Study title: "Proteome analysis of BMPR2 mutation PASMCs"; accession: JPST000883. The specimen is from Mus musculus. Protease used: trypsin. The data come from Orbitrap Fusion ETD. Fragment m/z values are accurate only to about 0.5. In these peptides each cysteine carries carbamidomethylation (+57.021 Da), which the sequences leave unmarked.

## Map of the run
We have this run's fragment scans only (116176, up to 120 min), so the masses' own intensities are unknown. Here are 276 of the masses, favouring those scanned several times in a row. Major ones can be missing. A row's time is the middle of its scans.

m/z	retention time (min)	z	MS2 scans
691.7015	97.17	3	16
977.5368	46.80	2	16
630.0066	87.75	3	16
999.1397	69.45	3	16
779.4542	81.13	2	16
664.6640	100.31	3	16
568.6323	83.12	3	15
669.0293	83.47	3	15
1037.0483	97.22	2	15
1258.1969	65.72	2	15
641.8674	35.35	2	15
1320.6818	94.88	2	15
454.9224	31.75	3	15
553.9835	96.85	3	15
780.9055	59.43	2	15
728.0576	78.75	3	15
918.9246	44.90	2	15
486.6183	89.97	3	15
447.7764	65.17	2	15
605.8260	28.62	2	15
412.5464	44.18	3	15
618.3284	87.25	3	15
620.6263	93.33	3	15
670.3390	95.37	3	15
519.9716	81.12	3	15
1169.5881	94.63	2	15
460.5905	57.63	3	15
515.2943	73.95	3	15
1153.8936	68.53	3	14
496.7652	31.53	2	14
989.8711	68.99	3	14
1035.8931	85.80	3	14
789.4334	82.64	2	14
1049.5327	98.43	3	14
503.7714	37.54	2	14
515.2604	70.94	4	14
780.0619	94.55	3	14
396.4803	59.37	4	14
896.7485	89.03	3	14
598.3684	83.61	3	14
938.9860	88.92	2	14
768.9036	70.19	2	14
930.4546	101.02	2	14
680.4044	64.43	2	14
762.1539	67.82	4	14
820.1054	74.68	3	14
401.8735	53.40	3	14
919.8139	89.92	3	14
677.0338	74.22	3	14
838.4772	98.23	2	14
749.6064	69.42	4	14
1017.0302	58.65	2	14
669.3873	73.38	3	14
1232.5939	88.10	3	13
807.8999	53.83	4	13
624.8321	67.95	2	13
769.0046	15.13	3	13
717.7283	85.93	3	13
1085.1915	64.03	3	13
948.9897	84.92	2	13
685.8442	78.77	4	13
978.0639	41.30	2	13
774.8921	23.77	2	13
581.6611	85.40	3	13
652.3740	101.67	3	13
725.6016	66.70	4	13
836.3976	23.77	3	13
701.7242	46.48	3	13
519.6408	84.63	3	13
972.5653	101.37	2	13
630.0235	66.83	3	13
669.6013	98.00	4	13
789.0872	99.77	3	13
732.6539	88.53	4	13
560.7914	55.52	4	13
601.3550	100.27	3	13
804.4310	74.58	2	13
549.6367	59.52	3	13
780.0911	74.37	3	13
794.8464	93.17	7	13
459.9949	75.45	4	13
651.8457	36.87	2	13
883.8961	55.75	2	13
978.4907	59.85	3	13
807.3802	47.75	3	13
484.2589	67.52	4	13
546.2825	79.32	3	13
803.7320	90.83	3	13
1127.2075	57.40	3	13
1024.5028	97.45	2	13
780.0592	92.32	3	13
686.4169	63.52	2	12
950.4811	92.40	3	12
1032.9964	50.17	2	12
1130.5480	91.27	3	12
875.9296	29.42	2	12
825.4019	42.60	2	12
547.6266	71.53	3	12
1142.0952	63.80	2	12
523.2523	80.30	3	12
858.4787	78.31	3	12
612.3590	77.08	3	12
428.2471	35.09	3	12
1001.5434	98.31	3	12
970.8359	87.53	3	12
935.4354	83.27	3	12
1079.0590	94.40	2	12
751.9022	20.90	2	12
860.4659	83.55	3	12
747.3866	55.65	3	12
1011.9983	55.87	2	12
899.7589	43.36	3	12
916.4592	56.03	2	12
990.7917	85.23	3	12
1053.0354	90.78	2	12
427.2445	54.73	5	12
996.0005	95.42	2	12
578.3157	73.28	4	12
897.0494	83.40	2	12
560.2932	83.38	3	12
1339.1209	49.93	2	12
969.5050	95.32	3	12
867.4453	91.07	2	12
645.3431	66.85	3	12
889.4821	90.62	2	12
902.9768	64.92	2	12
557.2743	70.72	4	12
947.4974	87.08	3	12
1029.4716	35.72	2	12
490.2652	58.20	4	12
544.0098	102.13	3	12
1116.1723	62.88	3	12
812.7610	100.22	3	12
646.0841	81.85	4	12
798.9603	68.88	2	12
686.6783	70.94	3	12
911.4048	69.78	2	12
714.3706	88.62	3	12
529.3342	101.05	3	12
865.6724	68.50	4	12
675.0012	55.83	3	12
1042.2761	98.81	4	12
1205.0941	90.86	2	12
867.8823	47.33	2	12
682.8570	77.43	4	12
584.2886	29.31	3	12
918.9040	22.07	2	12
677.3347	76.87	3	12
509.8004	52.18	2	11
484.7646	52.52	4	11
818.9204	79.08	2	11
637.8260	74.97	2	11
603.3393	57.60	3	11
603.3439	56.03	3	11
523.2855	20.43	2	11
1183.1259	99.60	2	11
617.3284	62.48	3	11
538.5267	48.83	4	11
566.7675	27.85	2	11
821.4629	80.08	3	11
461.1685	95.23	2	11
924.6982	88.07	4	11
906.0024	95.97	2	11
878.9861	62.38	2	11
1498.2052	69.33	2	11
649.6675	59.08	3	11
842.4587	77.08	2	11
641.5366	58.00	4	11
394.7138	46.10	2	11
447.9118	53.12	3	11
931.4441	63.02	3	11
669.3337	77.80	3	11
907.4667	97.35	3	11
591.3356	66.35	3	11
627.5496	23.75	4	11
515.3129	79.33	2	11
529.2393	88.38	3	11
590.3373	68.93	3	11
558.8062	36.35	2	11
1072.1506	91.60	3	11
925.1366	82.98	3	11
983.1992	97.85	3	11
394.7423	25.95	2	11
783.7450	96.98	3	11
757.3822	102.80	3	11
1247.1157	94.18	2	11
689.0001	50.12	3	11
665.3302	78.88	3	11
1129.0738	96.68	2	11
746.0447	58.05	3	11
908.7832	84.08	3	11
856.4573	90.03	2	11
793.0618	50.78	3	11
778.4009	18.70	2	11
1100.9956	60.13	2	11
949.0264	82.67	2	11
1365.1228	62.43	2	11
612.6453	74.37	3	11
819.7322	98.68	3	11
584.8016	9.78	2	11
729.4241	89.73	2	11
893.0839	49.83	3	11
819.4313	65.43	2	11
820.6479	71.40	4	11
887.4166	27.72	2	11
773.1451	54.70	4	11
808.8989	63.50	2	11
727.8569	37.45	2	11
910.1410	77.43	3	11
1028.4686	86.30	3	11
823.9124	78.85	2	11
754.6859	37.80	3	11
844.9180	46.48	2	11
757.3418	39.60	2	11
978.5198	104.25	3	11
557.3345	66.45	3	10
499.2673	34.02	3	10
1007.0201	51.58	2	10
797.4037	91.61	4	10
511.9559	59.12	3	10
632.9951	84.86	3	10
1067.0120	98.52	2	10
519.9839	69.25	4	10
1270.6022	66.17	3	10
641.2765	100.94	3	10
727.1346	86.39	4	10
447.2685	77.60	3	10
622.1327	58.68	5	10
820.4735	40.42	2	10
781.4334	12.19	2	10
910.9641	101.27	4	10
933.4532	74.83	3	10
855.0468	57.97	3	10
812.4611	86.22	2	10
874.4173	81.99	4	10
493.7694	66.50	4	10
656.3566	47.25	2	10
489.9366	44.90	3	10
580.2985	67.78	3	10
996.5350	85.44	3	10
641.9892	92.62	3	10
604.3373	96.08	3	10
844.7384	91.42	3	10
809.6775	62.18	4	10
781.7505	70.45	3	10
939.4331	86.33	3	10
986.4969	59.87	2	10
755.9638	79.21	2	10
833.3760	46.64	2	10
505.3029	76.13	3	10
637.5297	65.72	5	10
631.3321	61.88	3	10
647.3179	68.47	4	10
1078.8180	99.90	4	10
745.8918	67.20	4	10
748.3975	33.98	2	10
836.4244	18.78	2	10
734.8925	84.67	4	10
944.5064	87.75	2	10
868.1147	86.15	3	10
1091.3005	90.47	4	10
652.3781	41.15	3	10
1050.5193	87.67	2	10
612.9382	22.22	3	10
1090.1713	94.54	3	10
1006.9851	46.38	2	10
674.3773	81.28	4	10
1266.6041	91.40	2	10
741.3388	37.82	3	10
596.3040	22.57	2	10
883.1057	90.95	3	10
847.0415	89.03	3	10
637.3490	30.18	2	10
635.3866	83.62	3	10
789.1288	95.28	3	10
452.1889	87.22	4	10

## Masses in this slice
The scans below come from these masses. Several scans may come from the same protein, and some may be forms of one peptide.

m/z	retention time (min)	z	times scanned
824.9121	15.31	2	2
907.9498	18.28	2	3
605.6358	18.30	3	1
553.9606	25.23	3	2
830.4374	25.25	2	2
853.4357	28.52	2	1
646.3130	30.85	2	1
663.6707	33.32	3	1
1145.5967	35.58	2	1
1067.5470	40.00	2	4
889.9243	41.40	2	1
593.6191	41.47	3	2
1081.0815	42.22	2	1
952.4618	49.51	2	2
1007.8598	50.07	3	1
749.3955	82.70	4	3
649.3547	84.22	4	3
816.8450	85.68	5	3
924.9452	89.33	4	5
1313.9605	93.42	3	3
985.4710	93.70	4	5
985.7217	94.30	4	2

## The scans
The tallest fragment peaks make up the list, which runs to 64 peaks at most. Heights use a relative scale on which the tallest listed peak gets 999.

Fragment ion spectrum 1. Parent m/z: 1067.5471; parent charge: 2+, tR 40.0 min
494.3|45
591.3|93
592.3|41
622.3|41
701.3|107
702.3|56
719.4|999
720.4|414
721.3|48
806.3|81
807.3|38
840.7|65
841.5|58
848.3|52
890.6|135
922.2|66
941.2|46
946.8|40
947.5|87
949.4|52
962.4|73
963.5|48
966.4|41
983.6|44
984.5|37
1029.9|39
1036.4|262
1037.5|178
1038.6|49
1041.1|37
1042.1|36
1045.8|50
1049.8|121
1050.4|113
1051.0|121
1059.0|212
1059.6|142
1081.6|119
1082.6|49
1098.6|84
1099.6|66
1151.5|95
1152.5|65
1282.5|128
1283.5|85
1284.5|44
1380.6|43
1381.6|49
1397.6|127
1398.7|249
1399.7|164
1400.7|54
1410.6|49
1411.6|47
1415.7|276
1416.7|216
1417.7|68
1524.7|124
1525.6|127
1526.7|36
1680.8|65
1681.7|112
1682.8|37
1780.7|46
Best hit: QLIVGVNKMDSTEPPYSQK [high, 99%]
Labelled peaks: y_5 622.3, y_6 +P 719.4, y_7 +E 848.3, y_8 +T 949.4, y_9 +S 1036.4, y_10 +D 1151.5, y_11 +M 1282.5, y_12 +K 1410.6, y_13 +N 1524.7, y_15 +GV 1680.8, y_16²⁺ +V 890.6, b_9 983.6, b_10 +D 1098.6, b_13 +STE 1415.7, y_6-H2O 701.3, b_5-NH3 494.3, b_9-NH3 966.4, b_10-NH3 1081.6, b_13-H2O 1397.6, b_13-NH3 1398.7, y_6 iso1 720.4, y_9 iso1 1037.5, b_10-NH3 iso1 1082.6, b_10 iso1 1099.6, y_10 iso1 1152.5, y_11 iso1 1283.5, b_13-NH3 iso1 1399.7, y_12 iso1 1411.6, b_13 iso1 1416.7, y_13 iso1 1525.6

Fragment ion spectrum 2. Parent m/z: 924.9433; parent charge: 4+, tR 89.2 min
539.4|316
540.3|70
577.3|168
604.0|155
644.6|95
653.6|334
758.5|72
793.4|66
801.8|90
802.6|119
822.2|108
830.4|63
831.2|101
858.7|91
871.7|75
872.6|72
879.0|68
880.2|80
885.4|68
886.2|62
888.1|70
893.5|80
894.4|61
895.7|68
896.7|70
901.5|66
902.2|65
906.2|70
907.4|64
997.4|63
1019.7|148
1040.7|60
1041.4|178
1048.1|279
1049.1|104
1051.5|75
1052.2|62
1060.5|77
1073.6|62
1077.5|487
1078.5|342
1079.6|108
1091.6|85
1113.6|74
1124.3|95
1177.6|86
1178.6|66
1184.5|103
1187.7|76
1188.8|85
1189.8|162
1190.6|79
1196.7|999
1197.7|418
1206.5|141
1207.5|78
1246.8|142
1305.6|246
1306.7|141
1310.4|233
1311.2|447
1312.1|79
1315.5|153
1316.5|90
Best hit: KIGYNPDTVAFVPISGWN(+0.98)GDNMLEPSANMPWFK [medium, 70%]; or KIGYNPDTVAFVPISGWNGDN(+0.98)MLEPSANMPWFK [very low, 10%]
Labelled peaks under the best match: y_4 577.3, y_6 +NM 822.2, y_7 +A 893.5, y_9 +PS 1077.5, y_9²⁺ 539.4, y_10 +E 1206.5, y_17²⁺ 1019.7, y_18²⁺ +G 1048.1, y_19²⁺ +S 1091.6, y_21²⁺ +PI 1196.7, b_12 1305.6, b_12²⁺ 653.6, b_14²⁺ +PI 758.5, b_15²⁺ +S 801.8, b_16²⁺ +G 830.4, b_21²⁺ 1124.3, b_22²⁺ +M 1189.8, y_9-NH3 1060.5, b_11²⁺ or y_10²⁺ 604.0, y_9 iso1 1078.5, y_10 iso1 1207.5, b_12 iso1 1306.7

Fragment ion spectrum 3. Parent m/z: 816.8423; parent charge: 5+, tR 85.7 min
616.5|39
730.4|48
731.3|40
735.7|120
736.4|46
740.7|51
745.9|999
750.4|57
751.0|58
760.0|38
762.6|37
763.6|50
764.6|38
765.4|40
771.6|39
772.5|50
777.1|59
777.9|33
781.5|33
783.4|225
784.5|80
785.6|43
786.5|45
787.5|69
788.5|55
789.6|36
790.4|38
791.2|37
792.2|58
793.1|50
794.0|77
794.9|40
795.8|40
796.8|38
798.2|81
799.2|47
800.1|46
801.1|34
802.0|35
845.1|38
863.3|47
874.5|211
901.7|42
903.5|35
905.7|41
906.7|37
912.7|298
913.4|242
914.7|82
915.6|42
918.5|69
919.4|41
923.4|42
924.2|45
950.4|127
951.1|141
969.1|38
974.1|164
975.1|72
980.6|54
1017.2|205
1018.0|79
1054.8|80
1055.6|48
Best hit: KDGSASGTTLLEALDCILPPTRPTDKPLRLPLQDVYK with an M+1 precursor [low, 60%]
Labelled peaks: y_6 765.4, y_12²⁺ 735.7, y_19³⁺ 745.9, y_20³⁺ +L 783.4, y_22³⁺ +CI 874.5, y_23³⁺ +D 912.7, y_24³⁺ +L 950.4, y_25³⁺ +A 974.1, y_26³⁺ +E 1017.2, y_27³⁺ +L 1054.8, b_10 918.5, b_18-H2O²⁺ 914.7, b_10 iso1 919.4

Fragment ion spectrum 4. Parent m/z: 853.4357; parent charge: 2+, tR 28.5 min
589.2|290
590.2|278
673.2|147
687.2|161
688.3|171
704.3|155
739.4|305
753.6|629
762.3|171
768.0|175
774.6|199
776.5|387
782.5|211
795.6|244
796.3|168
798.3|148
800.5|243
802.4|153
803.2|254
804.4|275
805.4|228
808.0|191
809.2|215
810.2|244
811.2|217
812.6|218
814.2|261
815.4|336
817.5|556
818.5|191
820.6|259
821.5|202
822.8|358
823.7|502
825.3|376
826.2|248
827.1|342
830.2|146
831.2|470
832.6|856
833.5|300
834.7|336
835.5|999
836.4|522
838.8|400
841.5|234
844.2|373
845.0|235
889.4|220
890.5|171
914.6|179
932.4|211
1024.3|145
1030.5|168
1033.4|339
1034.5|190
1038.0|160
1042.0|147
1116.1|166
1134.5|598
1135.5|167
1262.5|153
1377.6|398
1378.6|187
Best hit: SLKDQTTDLNNSLEK [high, 99%]
Labelled peaks: y_5 590.2, y_6 +N 704.3, y_7 +L 817.5, y_8 +D 932.4, y_9 +T 1033.4, y_10 +T 1134.5, y_11 +Q 1262.5, y_12 +D 1377.6, y_13²⁺ +K 753.6, b_6 673.2, b_8 +TD 889.4, p-H2O²⁺ 844.2, y_7 iso1 818.5, y_9 iso1 1034.5, y_10 iso1 1135.5, y_12 iso1 1378.6

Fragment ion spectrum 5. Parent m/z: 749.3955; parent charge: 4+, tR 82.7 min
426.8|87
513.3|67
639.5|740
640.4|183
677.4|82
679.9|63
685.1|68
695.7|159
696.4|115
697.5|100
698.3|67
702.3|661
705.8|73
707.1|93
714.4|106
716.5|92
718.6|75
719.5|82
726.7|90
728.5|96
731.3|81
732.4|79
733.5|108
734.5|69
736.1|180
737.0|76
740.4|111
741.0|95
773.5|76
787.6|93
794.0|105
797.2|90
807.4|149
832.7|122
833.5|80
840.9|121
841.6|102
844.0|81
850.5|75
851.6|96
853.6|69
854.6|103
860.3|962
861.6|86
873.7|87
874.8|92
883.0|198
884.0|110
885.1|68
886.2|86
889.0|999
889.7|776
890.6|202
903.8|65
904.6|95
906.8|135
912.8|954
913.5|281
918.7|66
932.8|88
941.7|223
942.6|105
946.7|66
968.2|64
Best hit: DGSASGTTLLEALDCILPPTRPTDKPLR [high, 99%]
Labelled peaks: y_4 513.3, y_11²⁺ 639.5, y_14²⁺ +CIL 832.7, y_15²⁺ +D 889.7, y_16²⁺ +L 946.7, y_24³⁺ 889.0, y_25³⁺ +A 912.8, b_8 677.4, b_17-H2O²⁺ 850.5

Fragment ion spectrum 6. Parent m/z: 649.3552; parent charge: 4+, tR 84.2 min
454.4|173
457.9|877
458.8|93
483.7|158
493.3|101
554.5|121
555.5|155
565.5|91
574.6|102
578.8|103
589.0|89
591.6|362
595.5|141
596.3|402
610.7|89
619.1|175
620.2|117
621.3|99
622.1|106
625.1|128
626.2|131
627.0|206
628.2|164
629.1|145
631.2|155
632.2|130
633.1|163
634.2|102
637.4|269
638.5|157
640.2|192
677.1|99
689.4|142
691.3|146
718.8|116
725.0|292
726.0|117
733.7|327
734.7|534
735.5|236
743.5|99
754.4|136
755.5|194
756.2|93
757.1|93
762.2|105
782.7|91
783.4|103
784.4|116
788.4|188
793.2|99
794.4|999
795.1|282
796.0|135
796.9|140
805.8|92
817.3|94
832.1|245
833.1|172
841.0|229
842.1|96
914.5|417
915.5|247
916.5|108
Best hit: TIPYSDKLFGMVLGSAPYTVPLPK [high, 99%]
Labelled peaks: y_4 454.4, y_8 914.5, y_8²⁺ 457.9, y_12²⁺ 622.1, y_22³⁺ 794.4, b_13²⁺ 733.7, b_16²⁺ +GSA 841.0, y_8 iso1 915.5

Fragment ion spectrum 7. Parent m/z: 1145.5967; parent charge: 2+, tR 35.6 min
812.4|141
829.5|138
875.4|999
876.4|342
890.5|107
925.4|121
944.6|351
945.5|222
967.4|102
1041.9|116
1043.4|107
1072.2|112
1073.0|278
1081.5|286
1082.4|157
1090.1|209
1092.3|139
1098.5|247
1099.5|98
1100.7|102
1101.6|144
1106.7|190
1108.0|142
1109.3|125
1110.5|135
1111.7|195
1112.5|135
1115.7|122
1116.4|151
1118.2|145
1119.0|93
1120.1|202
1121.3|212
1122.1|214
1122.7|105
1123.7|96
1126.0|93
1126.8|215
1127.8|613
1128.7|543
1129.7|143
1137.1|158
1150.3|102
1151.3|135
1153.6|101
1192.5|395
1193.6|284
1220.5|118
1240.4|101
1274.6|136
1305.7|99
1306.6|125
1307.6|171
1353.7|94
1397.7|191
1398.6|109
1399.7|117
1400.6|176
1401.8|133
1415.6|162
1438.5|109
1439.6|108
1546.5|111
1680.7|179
Compared with scan 1, the neutral mass is about 156.10 Da heavier. Shared peaks include that scan's b_10 and b_13. Shifted by that mass: scan 1's y_6 to 875.4 (y_7 here), y_9 to 1192.5 (y_10 here), y_10 to 1307.6 (y_11 here), y_11 to 1438.5 (y_12 here), y_13 to 1680.7 (y_14 here).
Best hit: QLIVGVNKMDSTEPPYSQKR [fairly high, 90%]
Labelled peaks: y_7 875.4, y_10 +STE 1192.5, y_11 +D 1307.6, y_12 +M 1438.5, y_14 +NK 1680.7, y_15²⁺ +V 890.5, b_10 1098.5, b_13 +STE 1415.6, b_13-H2O 1397.7, b_10-NH3 or y_19²⁺ 1081.5, y_7 iso1 876.4, b_10 iso1 1099.5, y_10 iso1 1193.6, b_13-H2O iso1 1398.6, y_12 iso1 1439.6

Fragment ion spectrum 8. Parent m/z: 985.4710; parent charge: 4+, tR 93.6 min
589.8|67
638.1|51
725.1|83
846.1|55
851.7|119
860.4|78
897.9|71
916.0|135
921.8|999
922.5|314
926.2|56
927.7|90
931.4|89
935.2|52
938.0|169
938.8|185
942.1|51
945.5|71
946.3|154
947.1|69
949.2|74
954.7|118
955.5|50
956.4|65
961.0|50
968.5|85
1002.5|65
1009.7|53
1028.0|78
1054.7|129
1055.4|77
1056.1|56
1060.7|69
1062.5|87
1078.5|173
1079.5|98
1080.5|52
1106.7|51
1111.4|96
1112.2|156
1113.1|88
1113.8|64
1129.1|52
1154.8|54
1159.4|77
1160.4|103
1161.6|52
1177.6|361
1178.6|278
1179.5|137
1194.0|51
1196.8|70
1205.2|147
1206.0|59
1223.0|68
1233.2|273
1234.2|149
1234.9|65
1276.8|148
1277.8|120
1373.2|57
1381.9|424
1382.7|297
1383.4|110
Best hit: IGYNPDTVAFVPISGWNGDNMLEPSANMPWFKGWK [fairly high, 90%]
Labelled peaks: y_12²⁺ 725.1, y_16²⁺ 968.5, y_18²⁺ +GD 1054.7, y_19²⁺ +N 1111.4, y_21²⁺ +GW 1233.2, y_22²⁺ +S 1276.8, y_24²⁺ +PI 1381.9, y_24³⁺ 921.8, y_25³⁺ +V 954.7, b_8 860.4, b_9 +A 931.4, b_10 +F 1078.5, b_11 +V 1177.6, b_19²⁺ 1002.5, y_8-NH3 1062.5, y_22³⁺ or y_6 851.7, b_11 iso1 1178.6

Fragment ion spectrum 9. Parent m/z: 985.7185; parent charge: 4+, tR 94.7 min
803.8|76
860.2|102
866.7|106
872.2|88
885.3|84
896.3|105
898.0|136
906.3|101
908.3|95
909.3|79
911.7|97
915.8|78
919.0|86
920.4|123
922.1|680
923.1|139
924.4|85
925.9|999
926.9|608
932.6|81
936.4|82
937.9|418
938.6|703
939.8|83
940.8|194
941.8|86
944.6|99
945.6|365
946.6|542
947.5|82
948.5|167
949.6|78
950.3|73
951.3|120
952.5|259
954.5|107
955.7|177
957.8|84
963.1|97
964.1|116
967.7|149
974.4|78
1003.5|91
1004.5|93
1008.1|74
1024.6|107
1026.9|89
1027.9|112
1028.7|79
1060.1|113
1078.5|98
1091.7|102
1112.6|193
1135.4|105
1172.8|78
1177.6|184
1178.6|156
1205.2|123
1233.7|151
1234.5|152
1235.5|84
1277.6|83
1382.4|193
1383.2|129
Best hit: IGYNPDTVAFVPISGWN(+0.98)GDNMLEPSANMPWFKGWK [low, 45%]; or IGYNPDTVAFVPISGWNGDN(+0.98)MLEPSANMPWFKGWK [very low, 10%]; or IGYNPDTVAFVPISGWNGDNMLEPSAN(+0.98)MPWFKGWK [very low, 5%]
Labelled peaks under the best match: y_7 948.5, y_20²⁺ 1205.2, y_20³⁺ 803.8, y_21²⁺ +G 1233.7, y_24²⁺ +PIS 1382.4, y_24³⁺ 922.1, b_10 1078.5, b_11 +V 1177.6, b_18²⁺ 945.6, b_20²⁺ +DN 1060.1, y_7 iso1 949.6, b_11 iso1 1178.6

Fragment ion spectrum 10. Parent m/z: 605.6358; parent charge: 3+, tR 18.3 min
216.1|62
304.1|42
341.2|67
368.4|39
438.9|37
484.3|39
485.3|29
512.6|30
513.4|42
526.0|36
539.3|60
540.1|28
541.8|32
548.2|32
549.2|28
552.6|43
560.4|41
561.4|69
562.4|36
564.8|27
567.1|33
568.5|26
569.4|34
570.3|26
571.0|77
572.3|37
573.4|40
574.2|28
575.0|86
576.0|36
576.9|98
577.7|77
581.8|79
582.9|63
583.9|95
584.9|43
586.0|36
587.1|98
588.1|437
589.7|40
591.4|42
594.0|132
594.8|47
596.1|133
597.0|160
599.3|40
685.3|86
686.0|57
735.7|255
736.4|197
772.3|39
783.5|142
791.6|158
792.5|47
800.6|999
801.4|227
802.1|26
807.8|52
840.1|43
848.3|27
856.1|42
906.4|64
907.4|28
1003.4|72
Best hit: SQETYETLKHEKPPQ [fairly high, 90%]
Labelled peaks: y_3 +PPQ 341.2, y_11²⁺ 685.3, y_13²⁺ +ET 800.6, y_14³⁺ +Q 576.9, b_2 +SQ 216.1, y_13-H2O²⁺ 791.6, y_12²⁺ or y_6 735.7

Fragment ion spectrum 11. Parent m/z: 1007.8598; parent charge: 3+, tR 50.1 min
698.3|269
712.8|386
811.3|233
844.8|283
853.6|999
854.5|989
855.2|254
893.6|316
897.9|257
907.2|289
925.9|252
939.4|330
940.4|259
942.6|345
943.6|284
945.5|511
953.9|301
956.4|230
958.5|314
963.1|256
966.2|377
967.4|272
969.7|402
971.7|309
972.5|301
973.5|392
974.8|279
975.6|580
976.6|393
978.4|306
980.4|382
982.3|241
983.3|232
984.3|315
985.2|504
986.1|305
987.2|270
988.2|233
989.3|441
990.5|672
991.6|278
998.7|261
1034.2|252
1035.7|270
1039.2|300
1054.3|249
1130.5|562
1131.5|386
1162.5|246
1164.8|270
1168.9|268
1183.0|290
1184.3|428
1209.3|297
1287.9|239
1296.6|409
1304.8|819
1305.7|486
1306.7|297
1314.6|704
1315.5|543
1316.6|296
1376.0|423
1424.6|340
Best hit: LRPQSVQSSFPSPPSPSSDVQLTTLAHR with an M+2 precursor [fairly high, 90%]
Labelled peaks: y_6 698.3, y_7 +L 811.3, y_8 +Q 939.4, y_13 1424.6, y_16²⁺ +PPS 853.6, y_18²⁺ +PS 945.5, y_26²⁺ 1376.0, y_27³⁺ +R 969.7, b_10 1130.5, b_12 +PS 1314.6, b_10 iso1 1131.5, b_12 iso1 1315.5

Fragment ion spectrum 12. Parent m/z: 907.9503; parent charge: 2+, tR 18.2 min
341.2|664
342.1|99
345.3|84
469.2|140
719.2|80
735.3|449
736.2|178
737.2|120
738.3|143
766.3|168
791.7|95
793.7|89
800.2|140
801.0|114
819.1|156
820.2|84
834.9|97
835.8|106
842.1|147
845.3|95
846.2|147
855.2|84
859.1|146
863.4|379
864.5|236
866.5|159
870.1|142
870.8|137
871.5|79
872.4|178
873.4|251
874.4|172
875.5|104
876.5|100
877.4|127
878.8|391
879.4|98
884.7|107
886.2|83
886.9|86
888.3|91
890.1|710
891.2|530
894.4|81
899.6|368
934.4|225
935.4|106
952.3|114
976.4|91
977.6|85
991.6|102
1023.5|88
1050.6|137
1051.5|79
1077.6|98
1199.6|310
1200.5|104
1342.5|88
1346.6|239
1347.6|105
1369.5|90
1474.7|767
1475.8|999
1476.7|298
Best hit: SQETYETLKHEKPPQ [high, 99%]
Labelled peaks: y_3 +PPQ 341.2, y_4 +K 469.2, y_6 +HE 735.3, y_7 +K 863.4, y_8 +L 976.4, y_9 +T 1077.6, b_6 738.3, b_8 +TL 952.3, b_11 +KHE 1346.6, b_12 +K 1474.7, b_14²⁺ +PP 834.9, b_8-H2O 934.4, b_10-H2O 1199.6, y_6 iso1 736.2, b_11 iso1 1347.6

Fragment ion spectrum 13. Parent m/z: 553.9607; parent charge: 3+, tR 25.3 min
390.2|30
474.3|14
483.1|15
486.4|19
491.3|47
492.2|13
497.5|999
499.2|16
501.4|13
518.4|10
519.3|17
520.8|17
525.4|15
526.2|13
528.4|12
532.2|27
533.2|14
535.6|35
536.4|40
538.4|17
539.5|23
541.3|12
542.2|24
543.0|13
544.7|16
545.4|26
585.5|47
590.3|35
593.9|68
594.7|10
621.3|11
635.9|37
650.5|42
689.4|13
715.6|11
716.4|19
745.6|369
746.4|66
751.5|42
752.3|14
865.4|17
Best hit: VAPMKGQVCVVTGASR [fairly high, 90%]
Labelled peaks: y_4 390.2, y_5 +T 491.3, y_6 +V 590.3, y_14²⁺ 745.6, y_14³⁺ 497.5, b_11²⁺ 585.5, b_12²⁺ +T 635.9, y_5 iso1 492.2

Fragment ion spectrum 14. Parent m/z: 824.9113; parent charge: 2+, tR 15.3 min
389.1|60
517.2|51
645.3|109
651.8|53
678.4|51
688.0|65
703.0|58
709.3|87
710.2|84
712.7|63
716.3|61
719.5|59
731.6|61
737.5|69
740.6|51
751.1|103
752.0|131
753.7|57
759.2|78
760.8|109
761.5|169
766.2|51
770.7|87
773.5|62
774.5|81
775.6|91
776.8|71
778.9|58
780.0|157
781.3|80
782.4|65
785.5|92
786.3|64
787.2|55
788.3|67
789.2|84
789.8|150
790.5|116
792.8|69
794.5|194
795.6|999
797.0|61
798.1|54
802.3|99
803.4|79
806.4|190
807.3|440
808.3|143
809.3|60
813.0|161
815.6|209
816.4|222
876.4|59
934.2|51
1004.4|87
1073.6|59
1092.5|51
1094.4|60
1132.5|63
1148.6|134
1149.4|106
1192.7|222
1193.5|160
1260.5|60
Best hit: WGEKGSTEEGAKLEK [high, 99%]
Labelled peaks: y_3 +LEK 389.1, y_4 +K 517.2, y_7 +EGA 774.5, y_11 1148.6, b_11 1132.5, b_12 +K 1260.5, b_14²⁺ +LE 752.0, y_10-H2O 1073.6, b_6 or y_6 645.3, b_9 or y_9 1004.4, y_11 iso1 1149.4

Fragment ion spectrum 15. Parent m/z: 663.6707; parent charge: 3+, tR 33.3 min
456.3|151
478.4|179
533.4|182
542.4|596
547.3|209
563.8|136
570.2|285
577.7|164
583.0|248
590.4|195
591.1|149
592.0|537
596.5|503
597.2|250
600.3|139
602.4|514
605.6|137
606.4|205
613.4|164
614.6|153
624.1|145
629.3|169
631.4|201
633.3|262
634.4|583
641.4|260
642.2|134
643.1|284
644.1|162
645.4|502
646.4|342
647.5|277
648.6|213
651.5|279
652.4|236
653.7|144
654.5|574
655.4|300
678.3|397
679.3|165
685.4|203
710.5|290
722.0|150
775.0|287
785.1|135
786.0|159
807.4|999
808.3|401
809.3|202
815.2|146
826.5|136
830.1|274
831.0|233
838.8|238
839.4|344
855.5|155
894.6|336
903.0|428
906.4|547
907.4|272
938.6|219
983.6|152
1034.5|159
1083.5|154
Best hit: LAQQEKQEQVEMESLAK [high, 99%]
Labelled peaks: y_5 547.3, y_6 +M 678.3, y_7 +E 807.4, y_8 +V 906.4, y_9 +Q 1034.5, y_12²⁺ +KQE 710.5, y_13²⁺ +E 775.0, y_14²⁺ +Q 838.8, y_15²⁺ +Q 903.0, y_15³⁺ 602.4, y_16²⁺ +A 938.6, b_5 570.2, b_7 +KQ 826.5, b_8²⁺ +E 478.4, b_9 +Q 1083.5, b_9²⁺ 542.4, b_10²⁺ +V 592.0, b_12²⁺ +EM 722.0, b_14²⁺ or y_14-H2O²⁺ 830.1, y_6 iso1 679.3, y_7 iso1 808.3, y_8 iso1 907.4

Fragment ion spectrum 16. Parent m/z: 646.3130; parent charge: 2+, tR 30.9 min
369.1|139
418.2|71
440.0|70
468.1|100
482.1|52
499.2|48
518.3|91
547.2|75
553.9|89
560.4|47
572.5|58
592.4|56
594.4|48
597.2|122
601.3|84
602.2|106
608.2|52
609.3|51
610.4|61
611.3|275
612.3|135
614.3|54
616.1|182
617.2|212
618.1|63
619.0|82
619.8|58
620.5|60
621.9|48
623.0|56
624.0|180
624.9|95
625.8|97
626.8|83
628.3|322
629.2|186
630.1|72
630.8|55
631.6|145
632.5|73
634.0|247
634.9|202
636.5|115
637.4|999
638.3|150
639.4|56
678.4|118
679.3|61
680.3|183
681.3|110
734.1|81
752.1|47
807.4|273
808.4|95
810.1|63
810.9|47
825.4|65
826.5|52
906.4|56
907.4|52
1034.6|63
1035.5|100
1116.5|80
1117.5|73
Relative to scan 15, the neutral mass is about 697.38 Da lighter. Shared peaks include that scan's y_5, y_6, y_7, y_8 and y_9.
Best hit: QEQVEMESLAK [fairly high, 90%]
Labelled peaks: y_4 418.2, y_5 +E 547.2, y_6 +M 678.4, y_7 +E 807.4, y_8 +V 906.4, y_9 +Q 1034.6, b_5 614.3, b_3-NH3 369.1, b_4-NH3 468.1, b_5-NH3 597.2, p-H2O²⁺ 637.4, y_6 iso1 679.3, y_7 iso1 808.4

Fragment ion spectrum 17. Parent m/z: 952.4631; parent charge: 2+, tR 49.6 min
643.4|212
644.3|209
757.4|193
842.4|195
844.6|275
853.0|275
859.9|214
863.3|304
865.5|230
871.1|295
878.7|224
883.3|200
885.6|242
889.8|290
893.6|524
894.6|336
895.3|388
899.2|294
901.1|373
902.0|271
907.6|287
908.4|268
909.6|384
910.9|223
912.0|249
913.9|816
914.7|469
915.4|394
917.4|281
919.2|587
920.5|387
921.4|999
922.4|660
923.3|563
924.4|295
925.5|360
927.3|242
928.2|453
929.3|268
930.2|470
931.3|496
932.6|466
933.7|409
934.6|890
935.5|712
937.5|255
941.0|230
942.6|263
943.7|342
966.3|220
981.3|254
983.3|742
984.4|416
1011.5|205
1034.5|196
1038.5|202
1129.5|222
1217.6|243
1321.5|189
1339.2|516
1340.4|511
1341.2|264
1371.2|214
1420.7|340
Best hit: NSASEEDHLPLQVLQSH [fairly high, 90%]
Labelled peaks: y_8 921.4, y_9 +L 1034.5, b_9 983.3, b_12 +PLQ 1321.5, b_13 +V 1420.7, p-H2O²⁺ 943.7, y_8 iso1 922.4, b_9 iso1 984.4

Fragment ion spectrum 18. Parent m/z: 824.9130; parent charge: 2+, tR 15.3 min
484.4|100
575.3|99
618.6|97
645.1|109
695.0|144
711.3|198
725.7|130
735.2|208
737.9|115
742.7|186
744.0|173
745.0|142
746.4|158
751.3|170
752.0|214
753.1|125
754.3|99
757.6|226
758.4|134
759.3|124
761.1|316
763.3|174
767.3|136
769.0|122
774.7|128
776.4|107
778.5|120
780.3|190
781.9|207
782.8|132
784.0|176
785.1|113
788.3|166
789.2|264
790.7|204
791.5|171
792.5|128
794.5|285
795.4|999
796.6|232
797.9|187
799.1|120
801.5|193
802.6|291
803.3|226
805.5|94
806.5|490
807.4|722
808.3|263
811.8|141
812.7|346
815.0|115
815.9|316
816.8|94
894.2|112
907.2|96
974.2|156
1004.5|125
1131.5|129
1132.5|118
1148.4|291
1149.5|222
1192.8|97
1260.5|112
Best hit: WGEKGSTEEGAKLEK [high, 99%]
Labelled peaks: y_11 1148.4, b_7 746.4, b_12 1260.5, b_6 or y_6 645.1, b_9 or y_9 1004.5, p-H2O²⁺ 815.9, y_11 iso1 1149.5

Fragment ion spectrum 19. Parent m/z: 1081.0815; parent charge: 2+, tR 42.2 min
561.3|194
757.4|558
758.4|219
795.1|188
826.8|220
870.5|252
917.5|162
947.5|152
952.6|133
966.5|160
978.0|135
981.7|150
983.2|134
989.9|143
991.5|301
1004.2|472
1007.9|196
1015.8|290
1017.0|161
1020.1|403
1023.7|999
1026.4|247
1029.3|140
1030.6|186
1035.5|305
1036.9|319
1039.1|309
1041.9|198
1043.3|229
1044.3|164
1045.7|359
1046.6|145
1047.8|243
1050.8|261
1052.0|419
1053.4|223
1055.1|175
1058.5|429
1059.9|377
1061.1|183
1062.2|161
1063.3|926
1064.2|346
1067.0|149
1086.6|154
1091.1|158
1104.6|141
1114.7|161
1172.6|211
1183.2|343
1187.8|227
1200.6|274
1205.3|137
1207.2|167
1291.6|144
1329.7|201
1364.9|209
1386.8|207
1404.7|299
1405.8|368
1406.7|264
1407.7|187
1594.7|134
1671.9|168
Best hit: ISSVSEVMKDSKLPVAQSQK [fairly high, 90%]
Labelled peaks: y_5 561.3, y_7 +PV 757.4, y_8 +L 870.5, y_11 +DSK 1200.6, b_12 1291.6, b_13 +L 1404.7, b_16 +PVA 1671.9, b_10-H2O 1058.5, y_7 iso1 758.4

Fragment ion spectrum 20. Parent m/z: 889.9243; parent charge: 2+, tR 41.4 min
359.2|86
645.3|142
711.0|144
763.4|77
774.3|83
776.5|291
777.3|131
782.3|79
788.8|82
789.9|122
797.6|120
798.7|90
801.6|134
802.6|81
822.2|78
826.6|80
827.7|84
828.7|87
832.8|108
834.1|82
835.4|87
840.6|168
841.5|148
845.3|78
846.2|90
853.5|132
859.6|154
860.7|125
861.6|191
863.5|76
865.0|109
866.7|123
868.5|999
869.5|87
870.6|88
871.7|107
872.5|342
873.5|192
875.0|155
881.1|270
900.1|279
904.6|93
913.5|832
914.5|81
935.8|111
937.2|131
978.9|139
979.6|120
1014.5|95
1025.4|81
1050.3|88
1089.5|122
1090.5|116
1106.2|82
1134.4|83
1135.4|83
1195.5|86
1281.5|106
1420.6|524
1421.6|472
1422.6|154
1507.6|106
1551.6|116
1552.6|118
Best hit: VKMPEQEYEFPEPR [high, 99%]
Labelled peaks: y_5 645.3, y_6 +E 774.3, y_7 +Y 937.2, y_11 1420.6, y_11²⁺ 711.0, y_12 +M 1551.6, y_12²⁺ 776.5, y_13²⁺ +K 840.6, b_3 +VKM 359.2, b_9 1134.4, b_10 +F 1281.5, b_12 +PE 1507.6, p-H2O²⁺ 881.1, y_11 iso1 1421.6, y_12 iso1 1552.6

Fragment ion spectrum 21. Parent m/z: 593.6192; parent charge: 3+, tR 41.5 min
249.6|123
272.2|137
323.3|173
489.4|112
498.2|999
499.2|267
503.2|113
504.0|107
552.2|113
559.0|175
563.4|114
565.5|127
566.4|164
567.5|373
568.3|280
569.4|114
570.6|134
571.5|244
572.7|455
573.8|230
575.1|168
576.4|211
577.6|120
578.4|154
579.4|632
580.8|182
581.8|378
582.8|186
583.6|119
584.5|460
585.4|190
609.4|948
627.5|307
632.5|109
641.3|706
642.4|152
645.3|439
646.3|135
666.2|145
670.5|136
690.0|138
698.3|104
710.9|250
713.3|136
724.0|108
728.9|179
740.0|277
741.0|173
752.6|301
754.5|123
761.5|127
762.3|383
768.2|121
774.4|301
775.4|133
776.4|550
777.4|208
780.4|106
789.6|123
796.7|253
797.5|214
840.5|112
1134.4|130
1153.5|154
The same neutral mass as scan 20, at another charge and at about the same time. Recurring here: scan 20's b_9, y_5, y_6, y_11²⁺, y_12²⁺ and y_13²⁺.
Best hit: VKMPEQEYEFPEPR [high, 99%]
Labelled peaks: y_2 +PR 272.2, y_4 +PE 498.2, y_5 +F 645.3, y_5²⁺ 323.3, y_6 +E 774.4, y_11²⁺ 710.9, y_12²⁺ +M 776.4, y_13²⁺ +K 840.5, b_6 713.3, b_8²⁺ +EY 503.2, b_9 +E 1134.4, b_9²⁺ 567.5, b_10²⁺ +F 641.3, b_11²⁺ +P 690.0, b_12²⁺ +E 754.5, b_10-H2O²⁺ 632.5, y_4 iso1 499.2, y_5 iso1 646.3, y_6 iso1 775.4

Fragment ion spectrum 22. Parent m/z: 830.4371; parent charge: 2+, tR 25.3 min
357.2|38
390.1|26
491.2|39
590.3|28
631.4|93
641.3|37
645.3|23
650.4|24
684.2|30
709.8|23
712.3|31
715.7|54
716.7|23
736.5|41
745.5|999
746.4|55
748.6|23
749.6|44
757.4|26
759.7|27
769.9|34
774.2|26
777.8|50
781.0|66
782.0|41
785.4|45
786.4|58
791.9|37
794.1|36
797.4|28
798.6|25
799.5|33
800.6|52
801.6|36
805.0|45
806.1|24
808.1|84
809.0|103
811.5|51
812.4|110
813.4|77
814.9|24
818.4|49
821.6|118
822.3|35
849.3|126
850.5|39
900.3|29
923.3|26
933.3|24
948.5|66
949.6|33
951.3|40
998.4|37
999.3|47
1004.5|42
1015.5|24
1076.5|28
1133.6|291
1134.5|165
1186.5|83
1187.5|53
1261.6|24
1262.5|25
The same neutral mass as scan 13, at another charge and at about the same time. Recurring here: scan 13's y_4, y_5, y_6 and y_14²⁺.
Best hit: VAPMKGQVCVVTGASR [high, 99%]
Labelled peaks: y_4 390.1, y_5 +T 491.2, y_6 +V 590.3, y_8 +CV 849.3, y_9 +V 948.5, y_10 +Q 1076.5, y_11 +G 1133.6, y_12 +K 1261.6, y_12²⁺ 631.4, y_14²⁺ +PM 745.5, b_7 712.3, b_8 +V 811.5, p-H2O²⁺ 821.6, y_8 iso1 850.5, y_9 iso1 949.6, y_11 iso1 1134.5

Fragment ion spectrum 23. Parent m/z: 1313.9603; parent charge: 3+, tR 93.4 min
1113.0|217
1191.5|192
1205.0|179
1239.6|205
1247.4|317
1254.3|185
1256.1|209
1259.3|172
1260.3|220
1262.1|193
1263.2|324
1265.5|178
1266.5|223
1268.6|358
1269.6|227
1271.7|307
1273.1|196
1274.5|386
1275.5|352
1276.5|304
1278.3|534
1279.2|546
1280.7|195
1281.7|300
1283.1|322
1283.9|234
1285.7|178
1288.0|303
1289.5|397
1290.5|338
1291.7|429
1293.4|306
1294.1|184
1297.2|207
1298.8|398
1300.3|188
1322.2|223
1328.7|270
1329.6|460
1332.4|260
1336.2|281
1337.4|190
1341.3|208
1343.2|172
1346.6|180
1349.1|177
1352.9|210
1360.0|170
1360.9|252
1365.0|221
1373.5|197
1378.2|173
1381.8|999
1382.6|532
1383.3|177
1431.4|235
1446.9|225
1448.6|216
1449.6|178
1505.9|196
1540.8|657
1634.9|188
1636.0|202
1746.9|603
Best hit: IGYNPDTVAFVPISGWN(+0.98)GDNMLEPSANMPWFKGWK [very low, 30%]; or IGYNPDTVAFVPISGWNGDNMLEPSAN(+0.98)MPWFKGWK [very low, 15%]; or IGYNPDTVAFVPISGWNGDN(+0.98)MLEPSANMPWFKGWK [very low, 5%]
Labelled peaks under the best match: y_12 1448.6, y_20²⁺ 1205.0, y_27²⁺ 1540.8, y_31²⁺ 1746.9, b_12 1274.5, b_12 iso1 1275.5, y_12 iso1 1449.6

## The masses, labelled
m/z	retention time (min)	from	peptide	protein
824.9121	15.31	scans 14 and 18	WGEKGSTEEGAKLEK	Antxr1
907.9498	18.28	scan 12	SQETYETLKHEKPPQ	Fcer1g
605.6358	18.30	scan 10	SQETYETLKHEKPPQ	Fcer1g
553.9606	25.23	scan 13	VAPMKGQVCVVTGASR	Dhrs1
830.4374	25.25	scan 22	VAPMKGQVCVVTGASR	Dhrs1
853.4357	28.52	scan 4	SLKDQTTDLNNSLEK	Golgb1
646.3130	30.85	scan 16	QEQVEMESLAK	Immt
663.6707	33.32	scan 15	LAQQEKQEQVEMESLAK	Immt
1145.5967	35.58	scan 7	QLIVGVNKMDSTEPPYSQKR	Eef1a1
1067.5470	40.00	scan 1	QLIVGVNKMDSTEPPYSQK	Eef1a1
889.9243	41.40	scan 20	VKMPEQEYEFPEPR	Antxr1
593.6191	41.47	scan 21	VKMPEQEYEFPEPR	Antxr1
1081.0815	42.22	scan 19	ISSVSEVMKDSKLPVAQSQK	Immt
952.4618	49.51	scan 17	NSASEEDHLPLQVLQSH	Trpv2
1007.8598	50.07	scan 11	LRPQSVQSSFPSPPSPSSDVQLTTLAHR with an M+2 precursor	Aup1
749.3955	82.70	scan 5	DGSASGTTLLEALDCILPPTRPTDKPLR	Eef1a1
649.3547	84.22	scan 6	TIPYSDKLFGMVLGSAPYTVPLPK	Immt
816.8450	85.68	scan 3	KDGSASGTTLLEALDCILPPTRPTDKPLRLPLQDVYK with an M+1 precursor (uncertain)	Eef1a1, if the peptide is right
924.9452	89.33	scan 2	KIGYNPDTVAFVPISGWN(+0.98)GDNMLEPSANMPWFK (uncertain)	Eef1a1, if the peptide is right
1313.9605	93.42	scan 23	IGYNPDTVAFVPISGWN(+0.98)GDNMLEPSANMPWFKGWK (only a guess)	Eef1a1, if the peptide is right
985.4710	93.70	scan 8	IGYNPDTVAFVPISGWNGDNMLEPSANMPWFKGWK	Eef1a1
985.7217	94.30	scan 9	IGYNPDTVAFVPISGWN(+0.98)GDNMLEPSANMPWFKGWK (only a guess)	Eef1a1, if the peptide is right

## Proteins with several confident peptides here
- Scans 1, 5, 7 and 8: 4 peptides of Elongation factor 1-alpha 1 (Eef1a1, P10126). These scans cover residues 147-166, 181-215 and 220-247 of its 462 residues. Scans 2, 3, 9 and 23 may belong here too.
- Scans 6, 15, 16 and 19: 4 peptides of MICOS complex subunit Mic60 (Immt, Q8CAQ8). These scans cover residues 78-101, 111-130 and 205-221 of its 757 residues.
- Scans 14, 18, 20 and 21: 2 peptides of Anthrax toxin receptor 1 (Antxr1, Q9CZ52). These scans cover residues 396-410 and 416-429 of its 562 residues.